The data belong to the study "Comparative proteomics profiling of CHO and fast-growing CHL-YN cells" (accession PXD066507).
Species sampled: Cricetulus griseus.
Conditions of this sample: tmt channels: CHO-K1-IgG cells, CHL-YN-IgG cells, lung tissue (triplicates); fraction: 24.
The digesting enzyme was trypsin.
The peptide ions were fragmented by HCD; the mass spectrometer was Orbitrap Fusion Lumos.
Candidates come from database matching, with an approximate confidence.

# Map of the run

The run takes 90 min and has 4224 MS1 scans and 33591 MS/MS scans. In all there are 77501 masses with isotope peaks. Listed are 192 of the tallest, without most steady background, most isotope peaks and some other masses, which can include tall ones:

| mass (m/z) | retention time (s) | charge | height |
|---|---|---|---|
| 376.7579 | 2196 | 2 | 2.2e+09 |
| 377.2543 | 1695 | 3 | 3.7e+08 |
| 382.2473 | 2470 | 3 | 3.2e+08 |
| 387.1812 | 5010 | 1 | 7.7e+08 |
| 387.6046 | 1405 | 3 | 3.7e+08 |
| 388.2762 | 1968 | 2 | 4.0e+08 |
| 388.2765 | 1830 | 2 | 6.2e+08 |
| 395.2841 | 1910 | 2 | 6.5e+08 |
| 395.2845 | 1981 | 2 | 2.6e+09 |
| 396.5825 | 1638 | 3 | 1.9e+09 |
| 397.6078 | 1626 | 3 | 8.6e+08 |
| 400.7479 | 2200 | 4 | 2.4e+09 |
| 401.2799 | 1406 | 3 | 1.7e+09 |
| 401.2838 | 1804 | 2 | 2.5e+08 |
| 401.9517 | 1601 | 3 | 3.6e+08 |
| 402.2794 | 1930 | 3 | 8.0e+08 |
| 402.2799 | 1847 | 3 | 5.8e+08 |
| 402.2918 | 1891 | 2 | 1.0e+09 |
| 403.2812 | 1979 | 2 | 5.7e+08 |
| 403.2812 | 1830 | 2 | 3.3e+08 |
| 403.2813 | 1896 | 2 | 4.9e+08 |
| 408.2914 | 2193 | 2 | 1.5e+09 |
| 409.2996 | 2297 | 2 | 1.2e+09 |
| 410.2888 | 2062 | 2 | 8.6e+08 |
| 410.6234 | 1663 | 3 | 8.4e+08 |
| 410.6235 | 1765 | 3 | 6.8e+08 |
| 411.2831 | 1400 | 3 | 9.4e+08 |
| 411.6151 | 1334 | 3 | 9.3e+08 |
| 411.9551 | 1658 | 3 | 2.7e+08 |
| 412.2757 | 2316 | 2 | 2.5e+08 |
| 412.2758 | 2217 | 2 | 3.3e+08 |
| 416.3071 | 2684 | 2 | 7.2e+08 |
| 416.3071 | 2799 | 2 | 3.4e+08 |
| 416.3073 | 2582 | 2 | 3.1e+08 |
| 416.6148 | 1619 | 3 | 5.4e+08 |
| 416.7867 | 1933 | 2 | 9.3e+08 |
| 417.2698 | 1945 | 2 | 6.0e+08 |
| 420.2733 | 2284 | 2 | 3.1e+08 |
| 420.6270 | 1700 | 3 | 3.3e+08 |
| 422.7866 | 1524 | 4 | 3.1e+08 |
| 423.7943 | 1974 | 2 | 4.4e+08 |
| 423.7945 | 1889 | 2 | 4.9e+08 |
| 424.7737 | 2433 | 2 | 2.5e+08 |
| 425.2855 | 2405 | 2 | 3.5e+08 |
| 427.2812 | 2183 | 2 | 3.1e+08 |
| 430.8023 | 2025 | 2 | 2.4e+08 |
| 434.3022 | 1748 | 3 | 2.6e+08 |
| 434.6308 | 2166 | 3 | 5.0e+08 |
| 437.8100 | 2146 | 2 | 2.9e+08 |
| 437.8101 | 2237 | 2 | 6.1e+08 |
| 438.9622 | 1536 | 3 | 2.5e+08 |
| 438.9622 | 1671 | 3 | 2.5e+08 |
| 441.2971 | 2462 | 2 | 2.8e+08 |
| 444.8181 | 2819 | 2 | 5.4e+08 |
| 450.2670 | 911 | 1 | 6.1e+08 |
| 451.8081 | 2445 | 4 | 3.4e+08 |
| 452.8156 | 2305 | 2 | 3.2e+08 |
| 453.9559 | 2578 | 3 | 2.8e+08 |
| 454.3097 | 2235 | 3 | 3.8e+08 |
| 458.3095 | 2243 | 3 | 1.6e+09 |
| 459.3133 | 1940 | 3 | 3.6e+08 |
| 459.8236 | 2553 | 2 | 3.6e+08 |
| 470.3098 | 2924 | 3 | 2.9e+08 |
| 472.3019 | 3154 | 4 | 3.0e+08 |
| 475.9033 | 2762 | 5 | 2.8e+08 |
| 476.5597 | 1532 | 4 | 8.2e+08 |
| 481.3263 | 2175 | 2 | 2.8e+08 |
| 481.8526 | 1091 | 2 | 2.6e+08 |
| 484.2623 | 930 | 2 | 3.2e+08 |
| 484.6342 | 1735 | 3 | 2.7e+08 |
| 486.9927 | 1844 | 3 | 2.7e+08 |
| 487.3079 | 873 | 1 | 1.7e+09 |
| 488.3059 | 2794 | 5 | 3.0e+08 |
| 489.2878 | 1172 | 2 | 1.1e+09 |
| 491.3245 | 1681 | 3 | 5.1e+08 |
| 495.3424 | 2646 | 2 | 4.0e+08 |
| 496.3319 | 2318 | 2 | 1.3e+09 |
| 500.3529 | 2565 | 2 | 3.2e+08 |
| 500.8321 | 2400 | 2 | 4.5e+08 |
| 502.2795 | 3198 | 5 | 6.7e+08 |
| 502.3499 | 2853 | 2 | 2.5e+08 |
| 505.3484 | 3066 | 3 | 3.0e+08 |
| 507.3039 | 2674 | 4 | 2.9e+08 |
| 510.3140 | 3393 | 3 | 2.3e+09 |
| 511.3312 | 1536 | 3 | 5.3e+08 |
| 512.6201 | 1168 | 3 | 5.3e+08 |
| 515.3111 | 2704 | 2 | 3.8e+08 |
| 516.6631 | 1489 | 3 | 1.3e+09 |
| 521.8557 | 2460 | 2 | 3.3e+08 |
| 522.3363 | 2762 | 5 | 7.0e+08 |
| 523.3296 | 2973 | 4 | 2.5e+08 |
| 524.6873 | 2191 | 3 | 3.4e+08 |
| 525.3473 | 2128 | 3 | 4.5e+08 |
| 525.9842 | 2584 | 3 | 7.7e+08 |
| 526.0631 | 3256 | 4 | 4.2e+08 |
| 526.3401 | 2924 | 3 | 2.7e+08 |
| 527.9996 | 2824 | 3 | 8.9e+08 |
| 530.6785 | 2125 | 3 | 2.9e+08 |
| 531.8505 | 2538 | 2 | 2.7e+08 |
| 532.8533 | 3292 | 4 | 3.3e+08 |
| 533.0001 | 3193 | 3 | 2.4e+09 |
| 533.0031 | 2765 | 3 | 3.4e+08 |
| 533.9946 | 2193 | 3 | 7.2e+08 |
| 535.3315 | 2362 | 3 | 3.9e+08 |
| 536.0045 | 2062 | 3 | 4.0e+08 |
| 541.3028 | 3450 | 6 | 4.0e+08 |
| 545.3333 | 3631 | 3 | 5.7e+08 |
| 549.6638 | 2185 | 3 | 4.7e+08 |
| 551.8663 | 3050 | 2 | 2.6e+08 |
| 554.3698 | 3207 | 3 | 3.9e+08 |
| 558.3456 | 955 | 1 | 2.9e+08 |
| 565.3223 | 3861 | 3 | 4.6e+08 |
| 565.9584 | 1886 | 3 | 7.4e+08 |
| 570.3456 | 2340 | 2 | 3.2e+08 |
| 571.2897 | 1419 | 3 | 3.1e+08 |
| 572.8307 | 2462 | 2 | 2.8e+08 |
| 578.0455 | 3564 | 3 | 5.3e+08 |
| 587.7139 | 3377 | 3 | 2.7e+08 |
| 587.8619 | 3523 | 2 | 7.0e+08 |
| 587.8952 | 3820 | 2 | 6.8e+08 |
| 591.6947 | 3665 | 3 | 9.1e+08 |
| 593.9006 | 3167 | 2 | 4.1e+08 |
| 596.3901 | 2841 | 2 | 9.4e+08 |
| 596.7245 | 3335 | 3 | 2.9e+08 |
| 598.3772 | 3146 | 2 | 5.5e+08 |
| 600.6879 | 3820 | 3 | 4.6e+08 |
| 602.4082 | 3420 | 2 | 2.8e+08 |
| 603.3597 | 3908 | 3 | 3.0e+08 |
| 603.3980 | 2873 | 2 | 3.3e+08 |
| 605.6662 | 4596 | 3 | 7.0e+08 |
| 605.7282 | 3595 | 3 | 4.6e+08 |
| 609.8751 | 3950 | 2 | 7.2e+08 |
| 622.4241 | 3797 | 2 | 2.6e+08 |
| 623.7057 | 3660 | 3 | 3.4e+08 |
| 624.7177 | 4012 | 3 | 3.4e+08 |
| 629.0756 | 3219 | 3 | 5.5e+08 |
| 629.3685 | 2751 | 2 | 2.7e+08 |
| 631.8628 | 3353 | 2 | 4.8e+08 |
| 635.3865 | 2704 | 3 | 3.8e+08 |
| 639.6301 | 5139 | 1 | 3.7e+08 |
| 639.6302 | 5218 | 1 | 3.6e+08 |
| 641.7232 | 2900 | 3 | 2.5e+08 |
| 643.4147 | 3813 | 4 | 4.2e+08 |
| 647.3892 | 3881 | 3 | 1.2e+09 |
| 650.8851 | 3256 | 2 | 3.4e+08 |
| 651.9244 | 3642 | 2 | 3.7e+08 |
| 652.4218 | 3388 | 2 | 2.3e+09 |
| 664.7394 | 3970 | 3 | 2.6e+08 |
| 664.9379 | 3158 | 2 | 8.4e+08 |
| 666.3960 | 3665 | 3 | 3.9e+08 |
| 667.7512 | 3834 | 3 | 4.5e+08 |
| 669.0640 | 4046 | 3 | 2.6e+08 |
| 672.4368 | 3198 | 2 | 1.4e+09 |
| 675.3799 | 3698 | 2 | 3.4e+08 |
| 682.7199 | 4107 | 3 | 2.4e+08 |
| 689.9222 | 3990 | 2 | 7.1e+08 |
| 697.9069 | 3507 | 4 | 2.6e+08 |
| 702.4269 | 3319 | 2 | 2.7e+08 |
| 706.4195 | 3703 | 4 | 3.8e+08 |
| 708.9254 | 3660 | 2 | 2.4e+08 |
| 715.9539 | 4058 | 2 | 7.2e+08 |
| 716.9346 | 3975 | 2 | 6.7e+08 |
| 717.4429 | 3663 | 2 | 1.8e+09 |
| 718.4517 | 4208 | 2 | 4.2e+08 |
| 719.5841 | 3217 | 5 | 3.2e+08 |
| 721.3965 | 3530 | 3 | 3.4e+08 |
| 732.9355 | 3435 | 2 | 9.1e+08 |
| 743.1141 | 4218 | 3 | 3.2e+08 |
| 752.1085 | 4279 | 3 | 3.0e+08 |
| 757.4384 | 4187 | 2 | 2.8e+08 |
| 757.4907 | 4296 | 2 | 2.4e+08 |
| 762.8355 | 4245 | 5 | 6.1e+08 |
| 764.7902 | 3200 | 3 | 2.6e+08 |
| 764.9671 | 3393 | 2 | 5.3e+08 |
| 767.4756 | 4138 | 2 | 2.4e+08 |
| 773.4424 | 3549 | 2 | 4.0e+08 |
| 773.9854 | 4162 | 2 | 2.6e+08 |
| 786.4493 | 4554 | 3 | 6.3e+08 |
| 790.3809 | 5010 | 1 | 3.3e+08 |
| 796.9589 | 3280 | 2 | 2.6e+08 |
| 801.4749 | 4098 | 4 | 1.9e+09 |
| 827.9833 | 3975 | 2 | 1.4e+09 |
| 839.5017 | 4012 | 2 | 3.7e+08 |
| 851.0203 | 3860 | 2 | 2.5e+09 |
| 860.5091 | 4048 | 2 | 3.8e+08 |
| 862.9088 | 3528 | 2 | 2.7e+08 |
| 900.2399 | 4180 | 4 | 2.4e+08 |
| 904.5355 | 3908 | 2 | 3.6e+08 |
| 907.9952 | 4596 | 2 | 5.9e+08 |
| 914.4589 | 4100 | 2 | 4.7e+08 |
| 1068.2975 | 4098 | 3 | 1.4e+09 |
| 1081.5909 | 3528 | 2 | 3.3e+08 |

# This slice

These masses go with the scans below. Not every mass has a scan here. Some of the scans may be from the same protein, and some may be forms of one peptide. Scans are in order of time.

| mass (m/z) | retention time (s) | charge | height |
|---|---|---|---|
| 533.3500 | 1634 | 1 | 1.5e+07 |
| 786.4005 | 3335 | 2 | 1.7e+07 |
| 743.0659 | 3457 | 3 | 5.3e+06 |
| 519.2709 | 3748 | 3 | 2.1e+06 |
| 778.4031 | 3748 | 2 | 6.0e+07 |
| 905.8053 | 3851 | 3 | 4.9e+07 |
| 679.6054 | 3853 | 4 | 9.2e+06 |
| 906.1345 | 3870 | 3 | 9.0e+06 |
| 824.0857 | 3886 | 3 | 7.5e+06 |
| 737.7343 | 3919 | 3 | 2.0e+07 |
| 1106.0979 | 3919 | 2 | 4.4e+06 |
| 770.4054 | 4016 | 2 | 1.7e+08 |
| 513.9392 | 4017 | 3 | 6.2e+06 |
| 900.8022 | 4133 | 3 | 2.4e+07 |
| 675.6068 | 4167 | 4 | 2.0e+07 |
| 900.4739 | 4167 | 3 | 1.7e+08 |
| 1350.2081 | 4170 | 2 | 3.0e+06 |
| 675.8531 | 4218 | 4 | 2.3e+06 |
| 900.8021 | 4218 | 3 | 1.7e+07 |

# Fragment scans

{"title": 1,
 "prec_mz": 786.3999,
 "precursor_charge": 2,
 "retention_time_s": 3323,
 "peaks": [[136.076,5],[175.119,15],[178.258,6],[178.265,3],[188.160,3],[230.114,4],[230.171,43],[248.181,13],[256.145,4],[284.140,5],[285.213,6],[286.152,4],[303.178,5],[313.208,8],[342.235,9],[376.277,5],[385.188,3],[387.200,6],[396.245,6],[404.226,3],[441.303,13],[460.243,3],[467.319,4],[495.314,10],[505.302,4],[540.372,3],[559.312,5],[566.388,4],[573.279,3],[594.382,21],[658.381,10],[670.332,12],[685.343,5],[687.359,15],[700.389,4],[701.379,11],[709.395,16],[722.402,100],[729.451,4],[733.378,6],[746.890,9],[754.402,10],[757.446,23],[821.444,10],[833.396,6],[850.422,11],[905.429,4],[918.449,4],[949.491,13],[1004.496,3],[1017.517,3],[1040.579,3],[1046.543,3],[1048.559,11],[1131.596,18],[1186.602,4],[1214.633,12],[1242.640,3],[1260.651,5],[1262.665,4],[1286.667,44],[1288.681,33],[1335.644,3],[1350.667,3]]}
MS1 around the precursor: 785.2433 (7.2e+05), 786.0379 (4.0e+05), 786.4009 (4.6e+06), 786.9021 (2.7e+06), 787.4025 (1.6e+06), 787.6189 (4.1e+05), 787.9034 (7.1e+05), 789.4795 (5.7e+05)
Fragment matches:
mz,ion
175.119,y1
303.178,y2
404.226,y3
687.359,y5
850.422,y6
949.491,y7
1048.559,y8
286.152,y2-17
387.200,y3-17
573.279,y4-17
670.332,y5-17
833.396,y6-17
1131.596,y9-64
460.243,b2-64
559.312,b3-64
658.381,b4-64
821.444,b5-64
754.402,prec-64^2
136.076,Y immonium
230.171,whole tag
Top candidate: [+229.1629]-M[+15.9949]M[+15.9949]VVYPWTQR
Estimated confidence: 0.99
Not ruled out: none in contention
Protein: Olfactory receptor 52Z1-like protein (H671_3g10101, A0A061I7G5)

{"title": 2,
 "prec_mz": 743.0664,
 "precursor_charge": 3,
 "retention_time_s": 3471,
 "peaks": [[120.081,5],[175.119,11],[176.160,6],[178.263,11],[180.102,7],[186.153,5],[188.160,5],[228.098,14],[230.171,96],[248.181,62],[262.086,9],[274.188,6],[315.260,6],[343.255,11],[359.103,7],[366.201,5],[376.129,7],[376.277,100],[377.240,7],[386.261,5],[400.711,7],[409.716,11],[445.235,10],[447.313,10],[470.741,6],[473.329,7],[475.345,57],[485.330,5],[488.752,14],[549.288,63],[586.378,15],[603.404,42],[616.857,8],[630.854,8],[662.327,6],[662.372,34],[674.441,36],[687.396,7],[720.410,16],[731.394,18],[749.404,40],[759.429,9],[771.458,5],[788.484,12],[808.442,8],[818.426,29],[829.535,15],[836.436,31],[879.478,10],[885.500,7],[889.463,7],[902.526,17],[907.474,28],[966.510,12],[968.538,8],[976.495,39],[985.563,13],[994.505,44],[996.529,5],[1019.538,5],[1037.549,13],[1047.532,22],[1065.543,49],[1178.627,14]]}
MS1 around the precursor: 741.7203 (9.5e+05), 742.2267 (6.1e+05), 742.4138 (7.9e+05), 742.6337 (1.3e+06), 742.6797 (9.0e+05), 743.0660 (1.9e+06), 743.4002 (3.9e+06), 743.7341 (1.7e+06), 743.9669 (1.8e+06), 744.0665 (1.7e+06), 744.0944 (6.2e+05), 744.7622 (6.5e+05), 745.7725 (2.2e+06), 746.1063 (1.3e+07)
Fragment matches:
mz,ion
376.277,y1
475.345,y2
603.404,y3
674.441,y4
788.484,y5
902.526,y6
377.240,b1
549.288,b3
662.372,b4
749.404,b5
836.436,b6
907.474,b7
994.505,b8
1065.543,b9
1178.627,b10
586.378,y3-17
771.458,y5-17
885.500,y6-17
985.563,y7-64
731.394,b5-18
818.426,b6-18
889.463,b7-18
976.495,b8-18
1047.532,b9-18
808.442,a6
879.478,a7
966.510,a8
1037.549,a9
262.086,internal M[+15.9949]N
376.129,internal M[+15.9949]NN
120.081,F immonium
230.171,whole tag
Top candidate: [+229.1629]-FGDLSSASAIM[+15.9949]NNAQVK[+229.1629]
Estimated confidence: 0.99
Not ruled out: none in contention
Protein: Olfactory receptor 52Z1-like protein (H671_3g10101, A0A061I7G5)

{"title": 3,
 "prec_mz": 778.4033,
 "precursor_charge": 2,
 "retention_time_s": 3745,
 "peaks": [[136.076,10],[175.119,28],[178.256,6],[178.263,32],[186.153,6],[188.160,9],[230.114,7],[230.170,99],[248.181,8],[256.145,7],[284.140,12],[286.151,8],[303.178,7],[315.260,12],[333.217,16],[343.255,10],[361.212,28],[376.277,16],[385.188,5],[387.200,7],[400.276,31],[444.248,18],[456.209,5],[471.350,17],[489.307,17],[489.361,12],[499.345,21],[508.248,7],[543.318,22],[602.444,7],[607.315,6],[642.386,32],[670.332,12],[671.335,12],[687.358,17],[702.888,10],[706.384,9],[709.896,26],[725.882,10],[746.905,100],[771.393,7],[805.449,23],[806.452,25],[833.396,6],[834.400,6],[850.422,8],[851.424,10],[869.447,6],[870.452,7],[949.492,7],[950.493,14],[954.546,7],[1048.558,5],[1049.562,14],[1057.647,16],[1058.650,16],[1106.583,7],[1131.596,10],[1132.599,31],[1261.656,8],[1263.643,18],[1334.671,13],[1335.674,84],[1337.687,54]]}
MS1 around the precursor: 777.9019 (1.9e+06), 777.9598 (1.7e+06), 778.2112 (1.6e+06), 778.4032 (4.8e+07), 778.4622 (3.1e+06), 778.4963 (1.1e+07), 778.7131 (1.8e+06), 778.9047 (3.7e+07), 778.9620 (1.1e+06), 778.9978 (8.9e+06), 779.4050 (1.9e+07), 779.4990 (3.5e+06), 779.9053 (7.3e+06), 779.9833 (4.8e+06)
Relative to scan 1, the neutral mass is about 15.99 Da lighter. The peaks in common include scan 1's y1, y2, y5, y6, y7 and y8.
Fragment matches:
mz,ion
175.119,y1
303.178,y2
687.358,y5
850.422,y6
949.492,y7
1048.558,y8
361.212,b1
508.248,b2
607.315,b3
706.384,b4
869.447,b5
286.151,y2-17
387.200,y3-17
670.332,y5-17
833.396,y6-17
1131.596,y9-64
444.248,b2-64
543.318,b3-64
642.386,b4-64
805.449,b5-64
333.217,a1
136.076,Y immonium
230.170,whole tag
870.452,b5 M+1
Top candidate: [+229.1629]-MM[+15.9949]VVYPWTQR
Estimated confidence: 0.98
Not ruled out: none in contention
Protein: Olfactory receptor 52Z1-like protein (H671_3g10101, A0A061I7G5)

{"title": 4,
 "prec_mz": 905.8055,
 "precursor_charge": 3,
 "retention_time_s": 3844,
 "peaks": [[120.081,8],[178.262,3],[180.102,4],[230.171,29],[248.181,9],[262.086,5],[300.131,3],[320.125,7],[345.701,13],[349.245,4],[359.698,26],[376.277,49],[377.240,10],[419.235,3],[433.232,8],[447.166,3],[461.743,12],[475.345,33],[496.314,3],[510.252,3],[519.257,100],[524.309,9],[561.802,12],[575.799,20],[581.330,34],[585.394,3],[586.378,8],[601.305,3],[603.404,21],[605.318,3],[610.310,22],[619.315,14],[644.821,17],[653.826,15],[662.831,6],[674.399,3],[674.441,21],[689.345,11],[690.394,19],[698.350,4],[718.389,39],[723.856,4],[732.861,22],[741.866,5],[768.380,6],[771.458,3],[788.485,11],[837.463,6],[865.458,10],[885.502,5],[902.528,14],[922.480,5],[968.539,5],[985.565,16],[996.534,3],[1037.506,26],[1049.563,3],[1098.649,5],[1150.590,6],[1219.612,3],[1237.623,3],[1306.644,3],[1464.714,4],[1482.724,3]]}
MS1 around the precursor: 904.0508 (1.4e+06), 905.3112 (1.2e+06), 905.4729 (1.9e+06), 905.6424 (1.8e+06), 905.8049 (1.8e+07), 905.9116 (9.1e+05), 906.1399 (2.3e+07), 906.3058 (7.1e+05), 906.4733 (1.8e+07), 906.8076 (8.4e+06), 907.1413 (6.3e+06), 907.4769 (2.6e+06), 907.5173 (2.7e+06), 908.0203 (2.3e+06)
Relative to scan 2, this peptide measures about 488.22 Da heavier. Shared peaks include scan 2's b1, y1, y2, y3, y4, y5 and y6. Moved by the same mass: that scan's b3 to 1037.506 (b7 here), b4 to 1150.590 (b8 here), b5 to 1237.623 (b9 here), b8 to 1482.724 (b12 here).
Fragment matches:
mz,ion
376.277,y1
475.345,y2
603.404,y3
674.441,y4
788.485,y5
902.528,y6
1049.563,y7
377.240,b1
524.309,b2
581.330,b3
718.389,b4
359.698,b4^2
865.458,b5
433.232,b5^2
922.480,b6
461.743,b6^2
1037.506,b7
519.257,b7^2
1150.590,b8
575.799,b8^2
1237.623,b9
619.315,b9^2
662.831,b10^2
698.350,b11^2
1482.724,b12
741.866,b12^2
585.394,y3-18
586.378,y3-17
771.458,y5-17
885.502,y6-17
985.565,y7-64
1098.649,y8-64
510.252,b7-18^2
1219.612,b9-18
610.310,b9-18^2
1306.644,b10-18
653.826,b10-18^2
689.345,b11-18^2
1464.714,b12-18
732.861,b12-18^2
768.380,b13-18^2
349.245,a1
496.314,a2
690.394,a4
837.463,a5
262.086,internal M[+15.9949]N
300.131,internal NNA
320.125,internal FGD
447.166,internal M[+15.9949]NNA
120.081,F immonium
230.171,whole tag
Top candidate: [+229.1629]-FFGHFGDLSSASAIM[+15.9949]NNAQVK[+229.1629]
Estimated confidence: 0.99
Not ruled out: none in contention
Protein: Olfactory receptor 52Z1-like protein (H671_3g10101, A0A061I7G5)

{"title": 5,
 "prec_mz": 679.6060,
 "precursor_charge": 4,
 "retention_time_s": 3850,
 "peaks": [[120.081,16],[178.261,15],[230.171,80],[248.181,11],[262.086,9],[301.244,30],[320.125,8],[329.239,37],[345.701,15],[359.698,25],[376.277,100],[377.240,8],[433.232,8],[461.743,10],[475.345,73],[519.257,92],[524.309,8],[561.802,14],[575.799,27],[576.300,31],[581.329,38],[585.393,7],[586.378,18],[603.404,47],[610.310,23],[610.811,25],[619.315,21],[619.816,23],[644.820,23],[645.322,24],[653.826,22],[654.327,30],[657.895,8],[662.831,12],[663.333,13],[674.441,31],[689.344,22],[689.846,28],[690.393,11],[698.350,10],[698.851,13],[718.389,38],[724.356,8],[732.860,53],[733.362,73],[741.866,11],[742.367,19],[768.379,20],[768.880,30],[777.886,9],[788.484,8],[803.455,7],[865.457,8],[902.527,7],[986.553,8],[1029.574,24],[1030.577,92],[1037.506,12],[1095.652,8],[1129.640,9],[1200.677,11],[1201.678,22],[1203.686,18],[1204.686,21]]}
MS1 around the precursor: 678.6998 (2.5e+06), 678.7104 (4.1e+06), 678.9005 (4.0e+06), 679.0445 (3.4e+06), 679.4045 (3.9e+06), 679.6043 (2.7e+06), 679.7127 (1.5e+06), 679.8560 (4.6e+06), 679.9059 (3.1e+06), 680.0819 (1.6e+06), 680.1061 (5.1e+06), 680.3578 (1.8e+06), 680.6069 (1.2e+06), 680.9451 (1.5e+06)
Same neutral mass as scan 4, in a different charge state and at about the same time. The peaks in common include that scan's b11^2, b12^2, y1, y2, y3, y4, y5 and y6.
Fragment matches:
mz,ion
376.277,y1
475.345,y2
603.404,y3
674.441,y4
788.484,y5
902.527,y6
377.240,b1
524.309,b2
581.329,b3
718.389,b4
359.698,b4^2
865.457,b5
433.232,b5^2
461.743,b6^2
1037.506,b7
519.257,b7^2
575.799,b8^2
619.315,b9^2
662.831,b10^2
698.350,b11^2
741.866,b12^2
585.393,y3-18
586.378,y3-17
610.310,b9-18^2
653.826,b10-18^2
689.344,b11-18^2
732.860,b12-18^2
768.379,b13-18^2
690.393,a4
262.086,internal M[+15.9949]N
320.125,internal FGD
120.081,F immonium
230.171,whole tag
576.300,b8^2 M+1
610.811,b9-18^2 M+1
619.816,b9^2 M+1
654.327,b10-18^2 M+1
663.333,b10^2 M+1
689.846,b11-18^2 M+1
698.851,b11^2 M+1
733.362,b12-18^2 M+1
742.367,b12^2 M+1
768.880,b13-18^2 M+1
Top candidate: [+229.1629]-FFGHFGDLSSASAIM[+15.9949]NNAQVK[+229.1629]
Estimated confidence: 0.99
Not ruled out: none in contention
Protein: Olfactory receptor 52Z1-like protein (H671_3g10101, A0A061I7G5)

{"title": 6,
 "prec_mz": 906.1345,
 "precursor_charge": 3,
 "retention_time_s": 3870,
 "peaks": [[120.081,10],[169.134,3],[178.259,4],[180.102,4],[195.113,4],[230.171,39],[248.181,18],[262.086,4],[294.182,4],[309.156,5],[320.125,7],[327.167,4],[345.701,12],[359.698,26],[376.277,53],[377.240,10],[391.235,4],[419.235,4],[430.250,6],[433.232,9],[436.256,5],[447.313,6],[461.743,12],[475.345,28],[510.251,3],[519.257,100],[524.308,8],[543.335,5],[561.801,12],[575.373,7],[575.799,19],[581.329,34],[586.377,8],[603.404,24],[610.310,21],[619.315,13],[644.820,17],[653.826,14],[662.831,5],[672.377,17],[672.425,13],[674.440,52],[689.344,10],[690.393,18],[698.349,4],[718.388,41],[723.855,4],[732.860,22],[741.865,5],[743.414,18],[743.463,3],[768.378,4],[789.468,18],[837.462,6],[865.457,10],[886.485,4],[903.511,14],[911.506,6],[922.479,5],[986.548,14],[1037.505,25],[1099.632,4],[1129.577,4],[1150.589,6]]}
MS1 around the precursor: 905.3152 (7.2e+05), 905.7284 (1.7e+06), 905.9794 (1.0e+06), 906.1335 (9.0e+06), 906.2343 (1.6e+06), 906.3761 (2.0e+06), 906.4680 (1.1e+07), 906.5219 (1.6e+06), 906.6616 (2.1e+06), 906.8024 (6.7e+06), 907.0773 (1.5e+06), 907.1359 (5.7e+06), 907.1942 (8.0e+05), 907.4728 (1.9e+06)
Compared with scan 5, the neutral mass is about 0.99 Da heavier. Shared peaks include that scan's b9^2, b10^2, b11^2, b12^2, y1, y2, y3 and y4. Moved by the same mass: scan 5's y5 to 789.468, y6 to 903.511.
Fragment matches:
mz,ion
376.277,y1
475.345,y2
603.404,y3
674.440,y4
789.468,y5
903.511,y6
377.240,b1
524.308,b2
581.329,b3
718.388,b4
359.698,b4^2
865.457,b5
433.232,b5^2
922.479,b6
461.743,b6^2
1037.505,b7
519.257,b7^2
1150.589,b8
575.799,b8^2
619.315,b9^2
662.831,b10^2
698.349,b11^2
741.865,b12^2
586.377,y3-17
886.485,y6-17
986.548,y7-64
1099.632,y8-64
510.251,b7-18^2
610.310,b9-18^2
653.826,b10-18^2
689.344,b11-18^2
732.860,b12-18^2
768.378,b13-18^2
690.393,a4
837.462,a5
262.086,internal M[+15.9949]N
320.125,internal FGD
120.081,F immonium
230.171,whole tag
Top candidate: [+229.1629]-FFGHFGDLSSASAIM[+15.9949]NN[+0.9840]AQVK[+229.1629]
Estimated confidence: 0.98
Not ruled out: none in contention
Protein: Olfactory receptor 52Z1-like protein (H671_3g10101, A0A061I7G5)

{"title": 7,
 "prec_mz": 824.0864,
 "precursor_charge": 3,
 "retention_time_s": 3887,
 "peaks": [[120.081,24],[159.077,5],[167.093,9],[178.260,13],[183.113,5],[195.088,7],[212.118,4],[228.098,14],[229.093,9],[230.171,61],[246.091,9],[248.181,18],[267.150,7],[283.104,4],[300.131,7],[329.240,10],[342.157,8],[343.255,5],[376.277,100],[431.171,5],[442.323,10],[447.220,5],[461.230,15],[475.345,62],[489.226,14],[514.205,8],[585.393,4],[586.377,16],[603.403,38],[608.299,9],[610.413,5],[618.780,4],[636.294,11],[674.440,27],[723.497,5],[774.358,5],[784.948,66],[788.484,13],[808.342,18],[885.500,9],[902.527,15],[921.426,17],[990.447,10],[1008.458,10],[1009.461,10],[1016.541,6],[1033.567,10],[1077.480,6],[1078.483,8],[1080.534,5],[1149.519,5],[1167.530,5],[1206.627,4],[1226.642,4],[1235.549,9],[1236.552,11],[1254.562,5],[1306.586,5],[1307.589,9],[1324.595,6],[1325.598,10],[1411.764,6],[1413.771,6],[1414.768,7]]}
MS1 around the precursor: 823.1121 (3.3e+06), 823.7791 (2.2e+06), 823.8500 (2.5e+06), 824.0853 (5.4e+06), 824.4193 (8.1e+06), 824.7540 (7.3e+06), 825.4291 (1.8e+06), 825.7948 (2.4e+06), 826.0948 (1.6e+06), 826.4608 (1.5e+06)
Compared with scan 4, the neutral mass is about 245.16 Da lighter. The peaks in common include scan 4's y1, y2, y3, y4, y5 and y6.
Fragment matches:
mz,ion
376.277,y1
475.345,y2
603.403,y3
674.440,y4
788.484,y5
902.527,y6
1033.567,y7
489.226,b4
636.294,b5
808.342,b7
921.426,b8
1008.458,b9
1324.595,b13
585.393,y3-18
586.377,y3-17
885.500,y6-17
1016.541,y7-17
990.447,b9-18
1077.480,b10-18
1235.549,b12-18
1306.586,b13-18
267.150,a2
461.230,a4
608.299,a5
159.077,internal SA
167.093,internal GH-28
195.088,internal GH
229.093,internal NN
246.091,internal MN
300.131,internal NNA
342.157,internal FGH
431.171,internal MNNA
120.081,F immonium
230.171,whole tag
1009.461,b9 M+1
1078.483,b10-18 M+1
1236.552,b12-18 M+1
Top candidate: FFGHFGDLSSASAIMNNAQVK[+229.1629]
Estimated confidence: 0.99
Not ruled out: none in contention
Protein: Olfactory receptor 52Z1-like protein (H671_3g10101, A0A061I7G5)

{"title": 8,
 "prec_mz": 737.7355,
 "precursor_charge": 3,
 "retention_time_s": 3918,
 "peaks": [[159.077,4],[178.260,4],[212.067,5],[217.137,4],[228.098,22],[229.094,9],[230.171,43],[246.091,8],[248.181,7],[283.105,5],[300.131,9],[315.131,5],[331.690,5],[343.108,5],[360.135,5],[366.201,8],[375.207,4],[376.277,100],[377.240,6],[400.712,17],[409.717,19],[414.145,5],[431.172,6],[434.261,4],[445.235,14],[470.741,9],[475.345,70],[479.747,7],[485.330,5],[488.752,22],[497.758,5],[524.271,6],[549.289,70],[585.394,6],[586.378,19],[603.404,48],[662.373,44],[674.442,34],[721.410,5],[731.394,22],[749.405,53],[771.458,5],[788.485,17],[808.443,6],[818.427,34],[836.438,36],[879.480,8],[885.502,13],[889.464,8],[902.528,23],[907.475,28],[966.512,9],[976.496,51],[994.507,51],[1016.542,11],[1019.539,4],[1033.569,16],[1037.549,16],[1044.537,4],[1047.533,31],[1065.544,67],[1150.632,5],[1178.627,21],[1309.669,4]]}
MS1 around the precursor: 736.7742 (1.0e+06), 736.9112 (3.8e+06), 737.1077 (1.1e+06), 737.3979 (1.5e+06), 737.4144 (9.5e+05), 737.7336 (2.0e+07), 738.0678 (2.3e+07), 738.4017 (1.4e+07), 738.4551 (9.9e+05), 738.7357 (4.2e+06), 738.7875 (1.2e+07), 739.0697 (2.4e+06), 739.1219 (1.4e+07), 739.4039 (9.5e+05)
Relative to scan 2, the neutral mass is about 15.99 Da lighter. The peaks in common include scan 2's b9, b10, y1, y2, y3, y4, y5 and y6.
Fragment matches:
mz,ion
376.277,y1
475.345,y2
603.404,y3
674.442,y4
788.485,y5
902.528,y6
1033.569,y7
889.464,y15^2
377.240,b1
434.261,b2
549.289,b3
662.373,b4
749.405,b5
836.438,b6
907.475,b7
994.507,b8
1065.544,b9
1178.627,b10
1309.669,b11
585.394,y3-18
586.378,y3-17
771.458,y5-17
885.502,y6-17
1016.542,y7-17
731.394,b5-18
818.427,b6-18
976.496,b8-18
1047.533,b9-18
721.410,a5
808.443,a6
879.480,a7
966.512,a8
1037.549,a9
1150.632,a10
159.077,internal SA
229.094,internal NN
246.091,internal MN
300.131,internal NNA
360.135,internal MNN
431.172,internal MNNA
230.171,whole tag
Top candidate: [+229.1629]-FGDLSSASAIMNNAQVK[+229.1629]
Estimated confidence: 0.99
Not ruled out: none in contention
Protein: Olfactory receptor 52Z1-like protein (H671_3g10101, A0A061I7G5)

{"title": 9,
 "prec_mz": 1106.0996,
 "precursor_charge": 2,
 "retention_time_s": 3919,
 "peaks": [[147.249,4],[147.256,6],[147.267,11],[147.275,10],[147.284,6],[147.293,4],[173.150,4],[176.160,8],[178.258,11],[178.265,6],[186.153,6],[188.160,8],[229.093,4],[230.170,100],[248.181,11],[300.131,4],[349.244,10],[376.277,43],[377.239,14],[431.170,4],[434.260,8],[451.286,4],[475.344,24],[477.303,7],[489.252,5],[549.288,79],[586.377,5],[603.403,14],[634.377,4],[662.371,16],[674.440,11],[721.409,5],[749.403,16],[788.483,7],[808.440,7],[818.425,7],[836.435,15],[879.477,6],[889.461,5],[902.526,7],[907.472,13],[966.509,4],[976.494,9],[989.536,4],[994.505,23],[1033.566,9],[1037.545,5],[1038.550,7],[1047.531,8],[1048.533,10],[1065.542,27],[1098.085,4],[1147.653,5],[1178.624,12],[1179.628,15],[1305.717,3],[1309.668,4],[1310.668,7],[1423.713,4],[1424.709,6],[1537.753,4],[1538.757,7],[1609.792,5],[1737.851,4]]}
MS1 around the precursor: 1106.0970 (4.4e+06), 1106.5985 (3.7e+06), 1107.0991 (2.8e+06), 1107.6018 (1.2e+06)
Same neutral mass as scan 8, in a different charge state and at about the same time. Shared peaks include scan 8's b11, y1, y2, y3, y4, y5, y6 and y7.
Fragment matches:
mz,ion
376.277,y1
475.344,y2
603.403,y3
674.440,y4
788.483,y5
902.526,y6
1033.566,y7
377.239,b1
434.260,b2
549.288,b3
662.371,b4
749.403,b5
836.435,b6
907.472,b7
994.505,b8
1065.542,b9
1178.624,b10
1309.668,b11
1423.713,b12
1537.753,b13
586.377,y3-17
818.425,b6-18
976.494,b8-18
1047.531,b9-18
349.244,a1
634.377,a4
721.409,a5
808.440,a6
879.477,a7
966.509,a8
1037.545,a9
229.093,internal NN
300.131,internal NNA
431.170,internal MNNA
230.170,whole tag
1048.533,b9-18 M+1
1179.628,b10 M+1
1424.709,b12 M+1
Top candidate: [+229.1629]-FGDLSSASAIMNNAQVK[+229.1629]
Estimated confidence: 0.99
Not ruled out: none in contention
Protein: Olfactory receptor 52Z1-like protein (H671_3g10101, A0A061I7G5)

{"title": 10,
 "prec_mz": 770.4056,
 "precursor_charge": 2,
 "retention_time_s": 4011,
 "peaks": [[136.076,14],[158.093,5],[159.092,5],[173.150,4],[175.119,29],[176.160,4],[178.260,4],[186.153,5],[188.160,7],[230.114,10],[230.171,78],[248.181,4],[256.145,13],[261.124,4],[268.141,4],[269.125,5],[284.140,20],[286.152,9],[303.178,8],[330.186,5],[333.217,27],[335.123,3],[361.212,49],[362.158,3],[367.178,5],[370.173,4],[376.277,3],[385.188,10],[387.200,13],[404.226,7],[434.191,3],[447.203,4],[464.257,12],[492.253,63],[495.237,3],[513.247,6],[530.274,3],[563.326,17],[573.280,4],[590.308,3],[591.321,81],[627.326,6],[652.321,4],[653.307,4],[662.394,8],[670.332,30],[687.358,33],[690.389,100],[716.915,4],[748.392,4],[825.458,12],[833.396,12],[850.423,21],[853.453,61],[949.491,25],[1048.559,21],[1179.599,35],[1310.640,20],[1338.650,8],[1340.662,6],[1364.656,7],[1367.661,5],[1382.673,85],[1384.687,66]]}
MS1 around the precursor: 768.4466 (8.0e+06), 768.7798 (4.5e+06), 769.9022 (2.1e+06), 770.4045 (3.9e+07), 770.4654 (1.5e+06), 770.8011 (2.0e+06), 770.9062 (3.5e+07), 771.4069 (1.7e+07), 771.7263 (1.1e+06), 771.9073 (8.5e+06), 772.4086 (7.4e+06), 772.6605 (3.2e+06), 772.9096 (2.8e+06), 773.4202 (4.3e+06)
Relative to scan 3, the neutral mass is about 16.00 Da lighter. The peaks in common include scan 3's b1, y1, y2, y5, y6, y7 and y8. Shifted by that mass: that scan's b2 to 492.253, b3 to 591.321, b4 to 690.389, b5 to 853.453.
Fragment matches:
mz,ion
175.119,y1
303.178,y2
404.226,y3
590.308,y4
687.358,y5
850.423,y6
949.491,y7
1048.559,y8
1179.599,y9
361.212,b1
492.253,b2
591.321,b3
690.389,b4
853.453,b5
158.093,y1-17
286.152,y2-17
387.200,y3-17
573.280,y4-17
670.332,y5-17
833.396,y6-17
333.217,a1
464.257,a2
563.326,a3
662.394,a4
825.458,a5
230.114,internal TQ
256.145,internal PW-28
261.124,internal YP
284.140,internal PW
330.186,internal MVV
367.178,internal PWT-18
385.188,internal PWT
447.203,internal YPW
513.247,internal PWTQ
136.076,Y immonium
159.092,W immonium
230.171,whole tag
Top candidate: [+229.1629]-MMVVYPWTQR
Estimated confidence: 0.99
Not ruled out: none in contention
Protein: Olfactory receptor 52Z1-like protein (H671_3g10101, A0A061I7G5)

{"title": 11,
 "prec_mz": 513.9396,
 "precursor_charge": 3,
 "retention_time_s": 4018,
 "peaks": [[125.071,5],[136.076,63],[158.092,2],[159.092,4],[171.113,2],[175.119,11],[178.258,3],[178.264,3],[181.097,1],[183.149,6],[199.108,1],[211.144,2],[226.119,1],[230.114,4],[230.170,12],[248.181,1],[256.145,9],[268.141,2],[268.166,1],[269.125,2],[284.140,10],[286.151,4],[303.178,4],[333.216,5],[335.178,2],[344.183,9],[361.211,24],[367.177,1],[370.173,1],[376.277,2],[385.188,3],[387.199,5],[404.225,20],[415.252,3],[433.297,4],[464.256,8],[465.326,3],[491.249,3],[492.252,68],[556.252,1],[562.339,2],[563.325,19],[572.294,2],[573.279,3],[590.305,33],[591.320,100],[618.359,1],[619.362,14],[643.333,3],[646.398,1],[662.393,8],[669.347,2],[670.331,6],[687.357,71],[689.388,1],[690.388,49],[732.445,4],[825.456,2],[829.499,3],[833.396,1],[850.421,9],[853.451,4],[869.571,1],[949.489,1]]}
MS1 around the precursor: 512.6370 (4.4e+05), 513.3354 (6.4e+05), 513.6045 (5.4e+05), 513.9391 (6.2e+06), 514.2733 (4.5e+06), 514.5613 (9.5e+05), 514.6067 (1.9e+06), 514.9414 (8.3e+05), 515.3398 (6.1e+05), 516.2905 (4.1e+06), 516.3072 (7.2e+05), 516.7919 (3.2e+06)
Same neutral mass as scan 10, in a different charge state and at about the same time. Recurring here: that scan's b5, y1, y2, y3, y4, y5, y6 and y7.
Fragment matches:
mz,ion
175.119,y1
303.178,y2
404.225,y3
590.305,y4
687.357,y5
344.183,y5^2
850.421,y6
949.489,y7
361.211,b1
492.252,b2
591.320,b3
690.388,b4
853.451,b5
158.092,y1-17
286.151,y2-17
387.199,y3-17
572.294,y4-18
573.279,y4-17
669.347,y5-18
670.331,y5-17
335.178,y5-18^2
833.396,y6-17
333.216,a1
464.256,a2
563.325,a3
662.393,a4
825.456,a5
230.114,internal TQ
256.145,internal PW-28
284.140,internal PW
367.177,internal PWT-18
385.188,internal PWT
136.076,Y immonium
159.092,W immonium
230.170,whole tag
Top candidate: [+229.1629]-MMVVYPWTQR
Estimated confidence: 0.99
Not ruled out: none in contention
Protein: Olfactory receptor 52Z1-like protein (H671_3g10101, A0A061I7G5)

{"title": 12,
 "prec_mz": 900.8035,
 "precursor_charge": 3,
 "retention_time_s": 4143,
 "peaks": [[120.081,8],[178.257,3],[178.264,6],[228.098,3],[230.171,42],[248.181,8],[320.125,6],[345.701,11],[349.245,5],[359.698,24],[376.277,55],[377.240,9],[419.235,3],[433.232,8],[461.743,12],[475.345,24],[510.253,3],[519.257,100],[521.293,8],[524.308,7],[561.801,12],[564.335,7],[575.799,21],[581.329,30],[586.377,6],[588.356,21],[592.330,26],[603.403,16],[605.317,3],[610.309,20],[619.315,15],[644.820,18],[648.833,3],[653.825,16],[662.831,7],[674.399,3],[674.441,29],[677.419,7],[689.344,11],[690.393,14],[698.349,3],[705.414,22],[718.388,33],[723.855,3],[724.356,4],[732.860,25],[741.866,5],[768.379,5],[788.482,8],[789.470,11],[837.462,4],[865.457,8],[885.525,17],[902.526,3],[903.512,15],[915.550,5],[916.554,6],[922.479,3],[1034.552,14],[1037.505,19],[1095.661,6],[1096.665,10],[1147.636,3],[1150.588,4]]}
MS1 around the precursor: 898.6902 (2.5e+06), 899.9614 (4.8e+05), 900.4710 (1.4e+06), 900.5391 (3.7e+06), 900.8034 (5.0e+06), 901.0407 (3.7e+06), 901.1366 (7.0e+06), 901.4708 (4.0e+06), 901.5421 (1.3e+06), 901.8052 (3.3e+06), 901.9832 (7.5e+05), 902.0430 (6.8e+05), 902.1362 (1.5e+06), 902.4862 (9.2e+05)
Compared with scan 6, this peptide measures about 15.99 Da lighter. The peaks in common include that scan's b11^2, b12^2, y1, y2, y3, y4, y5 and y6.
Fragment matches:
mz,ion
376.277,y1
475.345,y2
603.403,y3
674.441,y4
789.470,y5
903.512,y6
1034.552,y7
1147.636,y8
377.240,b1
524.308,b2
581.329,b3
718.388,b4
359.698,b4^2
865.457,b5
433.232,b5^2
922.479,b6
461.743,b6^2
1037.505,b7
519.257,b7^2
1150.588,b8
575.799,b8^2
619.315,b9^2
662.831,b10^2
698.349,b11^2
741.866,b12^2
586.377,y3-17
510.253,b7-18^2
610.309,b9-18^2
653.825,b10-18^2
689.344,b11-18^2
732.860,b12-18^2
768.379,b13-18^2
349.245,a1
690.393,a4
837.462,a5
320.125,internal FGD
120.081,F immonium
230.171,whole tag
Top candidate: [+229.1629]-FFGHFGDLSSASAIMNN[+0.9840]AQVK[+229.1629]
Estimated confidence: 0.60
Not ruled out: [+229.1629]-FFGHFGDLSSASAIMN[+0.9840]NAQVK[+229.1629] 0.35
Protein: Olfactory receptor 52Z1-like protein (H671_3g10101, A0A061I7G5)

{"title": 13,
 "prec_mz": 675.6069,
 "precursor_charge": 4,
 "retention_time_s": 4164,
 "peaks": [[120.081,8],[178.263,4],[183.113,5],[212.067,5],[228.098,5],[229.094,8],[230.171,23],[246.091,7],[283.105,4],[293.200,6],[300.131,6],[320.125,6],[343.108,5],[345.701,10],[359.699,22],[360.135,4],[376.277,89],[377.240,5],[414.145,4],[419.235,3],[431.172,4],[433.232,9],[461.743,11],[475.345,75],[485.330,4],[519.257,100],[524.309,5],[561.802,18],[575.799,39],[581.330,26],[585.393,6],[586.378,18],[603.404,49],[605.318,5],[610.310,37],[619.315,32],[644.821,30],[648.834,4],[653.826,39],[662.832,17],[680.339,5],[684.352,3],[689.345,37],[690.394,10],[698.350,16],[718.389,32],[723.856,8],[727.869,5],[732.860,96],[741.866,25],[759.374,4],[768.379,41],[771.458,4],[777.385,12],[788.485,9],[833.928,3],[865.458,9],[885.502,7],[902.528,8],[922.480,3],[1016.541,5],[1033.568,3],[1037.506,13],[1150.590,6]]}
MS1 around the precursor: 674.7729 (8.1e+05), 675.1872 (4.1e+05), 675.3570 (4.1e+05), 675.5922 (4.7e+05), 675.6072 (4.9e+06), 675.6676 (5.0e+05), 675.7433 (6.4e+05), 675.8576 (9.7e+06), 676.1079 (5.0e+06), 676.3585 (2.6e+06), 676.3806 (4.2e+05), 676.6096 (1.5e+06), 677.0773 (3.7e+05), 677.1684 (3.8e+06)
Relative to scan 7, this peptide measures about 229.16 Da heavier. Shared peaks include scan 7's y1, y2, y3, y5, y6 and y7. Shifted by that mass: scan 7's b4 to 718.389, b5 to 865.458, b7 to 1037.506, b8 to 1150.590.
Fragment matches:
mz,ion
376.277,y1
475.345,y2
603.404,y3
788.485,y5
902.528,y6
1033.568,y7
377.240,b1
524.309,b2
581.330,b3
718.389,b4
359.699,b4^2
865.458,b5
433.232,b5^2
922.480,b6
461.743,b6^2
1037.506,b7
519.257,b7^2
1150.590,b8
575.799,b8^2
619.315,b9^2
662.832,b10^2
698.350,b11^2
741.866,b12^2
777.385,b13^2
833.928,b14^2
585.393,y3-18
586.378,y3-17
771.458,y5-17
885.502,y6-17
1016.541,y7-17
610.310,b9-18^2
653.826,b10-18^2
689.345,b11-18^2
732.860,b12-18^2
768.379,b13-18^2
690.394,a4
229.094,internal NN
246.091,internal MN
300.131,internal NNA
320.125,internal FGD
360.135,internal MNN
431.172,internal MNNA
120.081,F immonium
230.171,whole tag
Top candidate: [+229.1629]-FFGHFGDLSSASAIMNNAQVK[+229.1629]
Estimated confidence: 0.99
Not ruled out: none in contention
Protein: Olfactory receptor 52Z1-like protein (H671_3g10101, A0A061I7G5)

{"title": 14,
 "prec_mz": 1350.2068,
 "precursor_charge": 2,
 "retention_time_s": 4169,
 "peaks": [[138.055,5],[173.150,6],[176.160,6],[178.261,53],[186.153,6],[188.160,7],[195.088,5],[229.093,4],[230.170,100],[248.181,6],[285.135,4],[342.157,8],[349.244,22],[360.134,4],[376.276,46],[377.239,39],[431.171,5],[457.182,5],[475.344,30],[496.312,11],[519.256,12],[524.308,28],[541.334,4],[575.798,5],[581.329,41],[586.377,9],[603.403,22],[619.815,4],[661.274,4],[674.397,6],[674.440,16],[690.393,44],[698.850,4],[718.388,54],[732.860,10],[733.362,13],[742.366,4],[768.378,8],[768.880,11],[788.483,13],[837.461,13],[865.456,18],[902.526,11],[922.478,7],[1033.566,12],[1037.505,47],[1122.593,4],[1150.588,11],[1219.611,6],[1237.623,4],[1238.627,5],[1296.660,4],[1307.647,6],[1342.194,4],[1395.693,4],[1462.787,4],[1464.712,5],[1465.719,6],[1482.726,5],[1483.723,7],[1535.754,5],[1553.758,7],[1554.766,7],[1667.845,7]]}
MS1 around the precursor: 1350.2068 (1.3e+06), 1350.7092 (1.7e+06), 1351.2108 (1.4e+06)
The same neutral mass as scan 13, in a different charge state and at about the same time. Shared peaks include scan 13's b7, b8, y1, y2, y3, y5, y6 and y7.
Fragment matches:
mz,ion
376.276,y1
475.344,y2
603.403,y3
674.440,y4
788.483,y5
902.526,y6
1033.566,y7
1462.787,y12
377.239,b1
524.308,b2
581.329,b3
718.388,b4
865.456,b5
922.478,b6
1037.505,b7
1150.588,b8
1237.623,b9
1395.693,b11
1482.726,b12
1553.758,b13
586.377,y3-17
1219.611,b9-18
1464.712,b12-18
732.860,b12-18^2
1535.754,b13-18
768.378,b13-18^2
349.244,a1
496.312,a2
690.393,a4
837.461,a5
1122.593,a8
195.088,internal GH
229.093,internal NN
285.135,internal HF
342.157,internal FGH
360.134,internal MNN
431.171,internal MNNA
457.182,internal HFGD
230.170,whole tag
733.362,b12-18^2 M+1
768.880,b13-18^2 M+1
1238.627,b9 M+1
1465.719,b12-18 M+1
1483.723,b12 M+1
1554.766,b13 M+1
Top candidate: [+229.1629]-FFGHFGDLSSASAIMNNAQVK[+229.1629]
Estimated confidence: 0.99
Not ruled out: none in contention
Protein: Olfactory receptor 52Z1-like protein (H671_3g10101, A0A061I7G5)

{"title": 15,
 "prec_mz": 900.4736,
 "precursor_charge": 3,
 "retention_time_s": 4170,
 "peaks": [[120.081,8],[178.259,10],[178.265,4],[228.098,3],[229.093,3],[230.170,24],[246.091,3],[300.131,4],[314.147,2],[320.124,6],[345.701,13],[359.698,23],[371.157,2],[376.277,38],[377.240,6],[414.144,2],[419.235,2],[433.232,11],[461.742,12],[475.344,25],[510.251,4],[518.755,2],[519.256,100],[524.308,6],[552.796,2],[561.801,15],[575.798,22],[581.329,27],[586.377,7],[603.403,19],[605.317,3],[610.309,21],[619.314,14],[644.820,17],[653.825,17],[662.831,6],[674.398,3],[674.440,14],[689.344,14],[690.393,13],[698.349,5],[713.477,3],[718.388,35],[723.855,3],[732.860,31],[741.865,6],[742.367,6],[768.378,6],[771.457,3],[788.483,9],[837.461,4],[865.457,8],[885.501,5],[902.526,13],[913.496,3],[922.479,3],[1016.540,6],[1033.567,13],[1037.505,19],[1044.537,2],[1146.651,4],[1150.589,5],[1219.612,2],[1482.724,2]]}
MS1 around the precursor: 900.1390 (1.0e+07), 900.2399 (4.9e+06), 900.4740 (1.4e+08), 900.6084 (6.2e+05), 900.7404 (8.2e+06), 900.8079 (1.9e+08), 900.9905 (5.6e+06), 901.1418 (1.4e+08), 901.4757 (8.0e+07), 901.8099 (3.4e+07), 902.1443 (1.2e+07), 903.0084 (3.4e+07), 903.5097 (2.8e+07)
The same neutral mass as scan 14, in a different charge state and at about the same time. Shared peaks include scan 14's b12, y1, y2, y3, y4, y5, y6 and y7.
Fragment matches:
mz,ion
376.277,y1
475.344,y2
603.403,y3
674.440,y4
788.483,y5
902.526,y6
1033.567,y7
1146.651,y8
377.240,b1
524.308,b2
581.329,b3
718.388,b4
359.698,b4^2
865.457,b5
433.232,b5^2
922.479,b6
461.742,b6^2
1037.505,b7
519.256,b7^2
1150.589,b8
575.798,b8^2
619.314,b9^2
662.831,b10^2
698.349,b11^2
1482.724,b12
741.865,b12^2
586.377,y3-17
771.457,y5-17
885.501,y6-17
1016.540,y7-17
510.251,b7-18^2
1219.612,b9-18
610.309,b9-18^2
653.825,b10-18^2
689.344,b11-18^2
732.860,b12-18^2
768.378,b13-18^2
690.393,a4
837.461,a5
229.093,internal NN
246.091,internal MN
300.131,internal NNA
314.147,internal NAQ
320.124,internal FGD
120.081,F immonium
230.170,whole tag
742.367,b12^2 M+1
Top candidate: [+229.1629]-FFGHFGDLSSASAIMNNAQVK[+229.1629]
Estimated confidence: 0.99
Not ruled out: none in contention
Protein: Olfactory receptor 52Z1-like protein (H671_3g10101, A0A061I7G5)

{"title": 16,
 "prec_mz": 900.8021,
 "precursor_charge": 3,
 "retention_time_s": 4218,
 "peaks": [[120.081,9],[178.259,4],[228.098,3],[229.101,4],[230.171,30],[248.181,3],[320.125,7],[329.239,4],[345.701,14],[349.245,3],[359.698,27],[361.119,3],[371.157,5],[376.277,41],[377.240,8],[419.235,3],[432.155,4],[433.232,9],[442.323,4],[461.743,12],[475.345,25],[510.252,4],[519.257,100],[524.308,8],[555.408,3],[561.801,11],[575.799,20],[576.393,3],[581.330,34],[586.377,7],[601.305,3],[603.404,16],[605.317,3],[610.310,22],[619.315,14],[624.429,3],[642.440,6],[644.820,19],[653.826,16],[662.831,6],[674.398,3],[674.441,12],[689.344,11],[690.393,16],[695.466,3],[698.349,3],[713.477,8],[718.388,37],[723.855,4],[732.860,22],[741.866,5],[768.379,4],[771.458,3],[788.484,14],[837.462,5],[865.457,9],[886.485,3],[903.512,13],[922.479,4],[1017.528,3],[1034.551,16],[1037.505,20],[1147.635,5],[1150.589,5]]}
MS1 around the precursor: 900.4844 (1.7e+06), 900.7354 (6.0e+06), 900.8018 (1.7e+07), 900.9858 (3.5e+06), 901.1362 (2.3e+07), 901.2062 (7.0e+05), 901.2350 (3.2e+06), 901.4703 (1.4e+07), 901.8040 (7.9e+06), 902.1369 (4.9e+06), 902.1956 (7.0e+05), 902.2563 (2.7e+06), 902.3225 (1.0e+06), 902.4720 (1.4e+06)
Compared with scan 14, this peptide measures about 0.99 Da heavier. Recurring here: that scan's b6, b7, b8, y1, y2, y3, y4 and y5. Moved by the same mass: that scan's y6 to 903.512, y7 to 1034.551.
Fragment matches:
mz,ion
376.277,y1
475.345,y2
603.404,y3
674.441,y4
788.484,y5
903.512,y6
1034.551,y7
1147.635,y8
377.240,b1
524.308,b2
581.330,b3
718.388,b4
359.698,b4^2
865.457,b5
433.232,b5^2
922.479,b6
461.743,b6^2
1037.505,b7
519.257,b7^2
1150.589,b8
575.799,b8^2
619.315,b9^2
662.831,b10^2
698.349,b11^2
741.866,b12^2
586.377,y3-17
771.458,y5-17
886.485,y6-17
1017.528,y7-17
510.252,b7-18^2
610.310,b9-18^2
653.826,b10-18^2
689.344,b11-18^2
732.860,b12-18^2
768.379,b13-18^2
349.245,a1
690.393,a4
837.462,a5
320.125,internal FGD
361.119,internal MN[+0.9840]N
432.155,internal MN[+0.9840]NA
120.081,F immonium
230.171,whole tag
Top candidate: [+229.1629]-FFGHFGDLSSASAIMN[+0.9840]NAQVK[+229.1629]
Estimated confidence: 0.98
Not ruled out: none in contention
Protein: Olfactory receptor 52Z1-like protein (H671_3g10101, A0A061I7G5)

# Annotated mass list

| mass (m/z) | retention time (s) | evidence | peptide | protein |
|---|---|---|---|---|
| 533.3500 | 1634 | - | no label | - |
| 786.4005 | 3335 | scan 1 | [+229.1629]-M[+15.9949]M[+15.9949]VVYPWTQR | Olfactory receptor 52Z1-like protein (A0A061I7G5) |
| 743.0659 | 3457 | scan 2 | [+229.1629]-FGDLSSASAIM[+15.9949]NNAQVK[+229.1629] | Olfactory receptor 52Z1-like protein (A0A061I7G5) |
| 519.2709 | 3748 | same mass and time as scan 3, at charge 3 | [+229.1629]-MM[+15.9949]VVYPWTQR | Olfactory receptor 52Z1-like protein (A0A061I7G5) |
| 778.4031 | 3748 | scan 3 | [+229.1629]-MM[+15.9949]VVYPWTQR | Olfactory receptor 52Z1-like protein (A0A061I7G5) |
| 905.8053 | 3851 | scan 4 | [+229.1629]-FFGHFGDLSSASAIM[+15.9949]NNAQVK[+229.1629] | Olfactory receptor 52Z1-like protein (A0A061I7G5) |
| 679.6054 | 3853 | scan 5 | [+229.1629]-FFGHFGDLSSASAIM[+15.9949]NNAQVK[+229.1629] | Olfactory receptor 52Z1-like protein (A0A061I7G5) |
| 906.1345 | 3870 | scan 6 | [+229.1629]-FFGHFGDLSSASAIM[+15.9949]NN[+0.9840]AQVK[+229.1629] | Olfactory receptor 52Z1-like protein (A0A061I7G5) |
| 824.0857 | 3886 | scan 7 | FFGHFGDLSSASAIMNNAQVK[+229.1629] | Olfactory receptor 52Z1-like protein (A0A061I7G5) |
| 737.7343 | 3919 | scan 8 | [+229.1629]-FGDLSSASAIMNNAQVK[+229.1629] | Olfactory receptor 52Z1-like protein (A0A061I7G5) |
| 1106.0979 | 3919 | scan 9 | [+229.1629]-FGDLSSASAIMNNAQVK[+229.1629] | Olfactory receptor 52Z1-like protein (A0A061I7G5) |
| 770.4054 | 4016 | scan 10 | [+229.1629]-MMVVYPWTQR | Olfactory receptor 52Z1-like protein (A0A061I7G5) |
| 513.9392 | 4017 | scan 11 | [+229.1629]-MMVVYPWTQR | Olfactory receptor 52Z1-like protein (A0A061I7G5) |
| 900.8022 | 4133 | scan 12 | [+229.1629]-FFGHFGDLSSASAIMNN[+0.9840]AQVK[+229.1629] (site uncertain) | Olfactory receptor 52Z1-like protein (A0A061I7G5) |
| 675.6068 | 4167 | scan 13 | [+229.1629]-FFGHFGDLSSASAIMNNAQVK[+229.1629] | Olfactory receptor 52Z1-like protein (A0A061I7G5) |
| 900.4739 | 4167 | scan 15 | [+229.1629]-FFGHFGDLSSASAIMNNAQVK[+229.1629] | Olfactory receptor 52Z1-like protein (A0A061I7G5) |
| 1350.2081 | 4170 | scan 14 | [+229.1629]-FFGHFGDLSSASAIMNNAQVK[+229.1629] | Olfactory receptor 52Z1-like protein (A0A061I7G5) |
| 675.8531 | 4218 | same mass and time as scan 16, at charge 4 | [+229.1629]-FFGHFGDLSSASAIMN[+0.9840]NAQVK[+229.1629] | Olfactory receptor 52Z1-like protein (A0A061I7G5) |
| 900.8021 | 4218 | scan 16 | [+229.1629]-FFGHFGDLSSASAIMN[+0.9840]NAQVK[+229.1629] | Olfactory receptor 52Z1-like protein (A0A061I7G5) |

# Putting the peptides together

- Scans 1, 2, 3, 4, 5, 6, 7, 8, 9, 10, 11, 12, 13, 14, 15 and 16: 3 peptides of Olfactory receptor 52Z1-like protein (H671_3g10101, A0A061I7G5). These scans cover residues 32-62 of its 706 residues.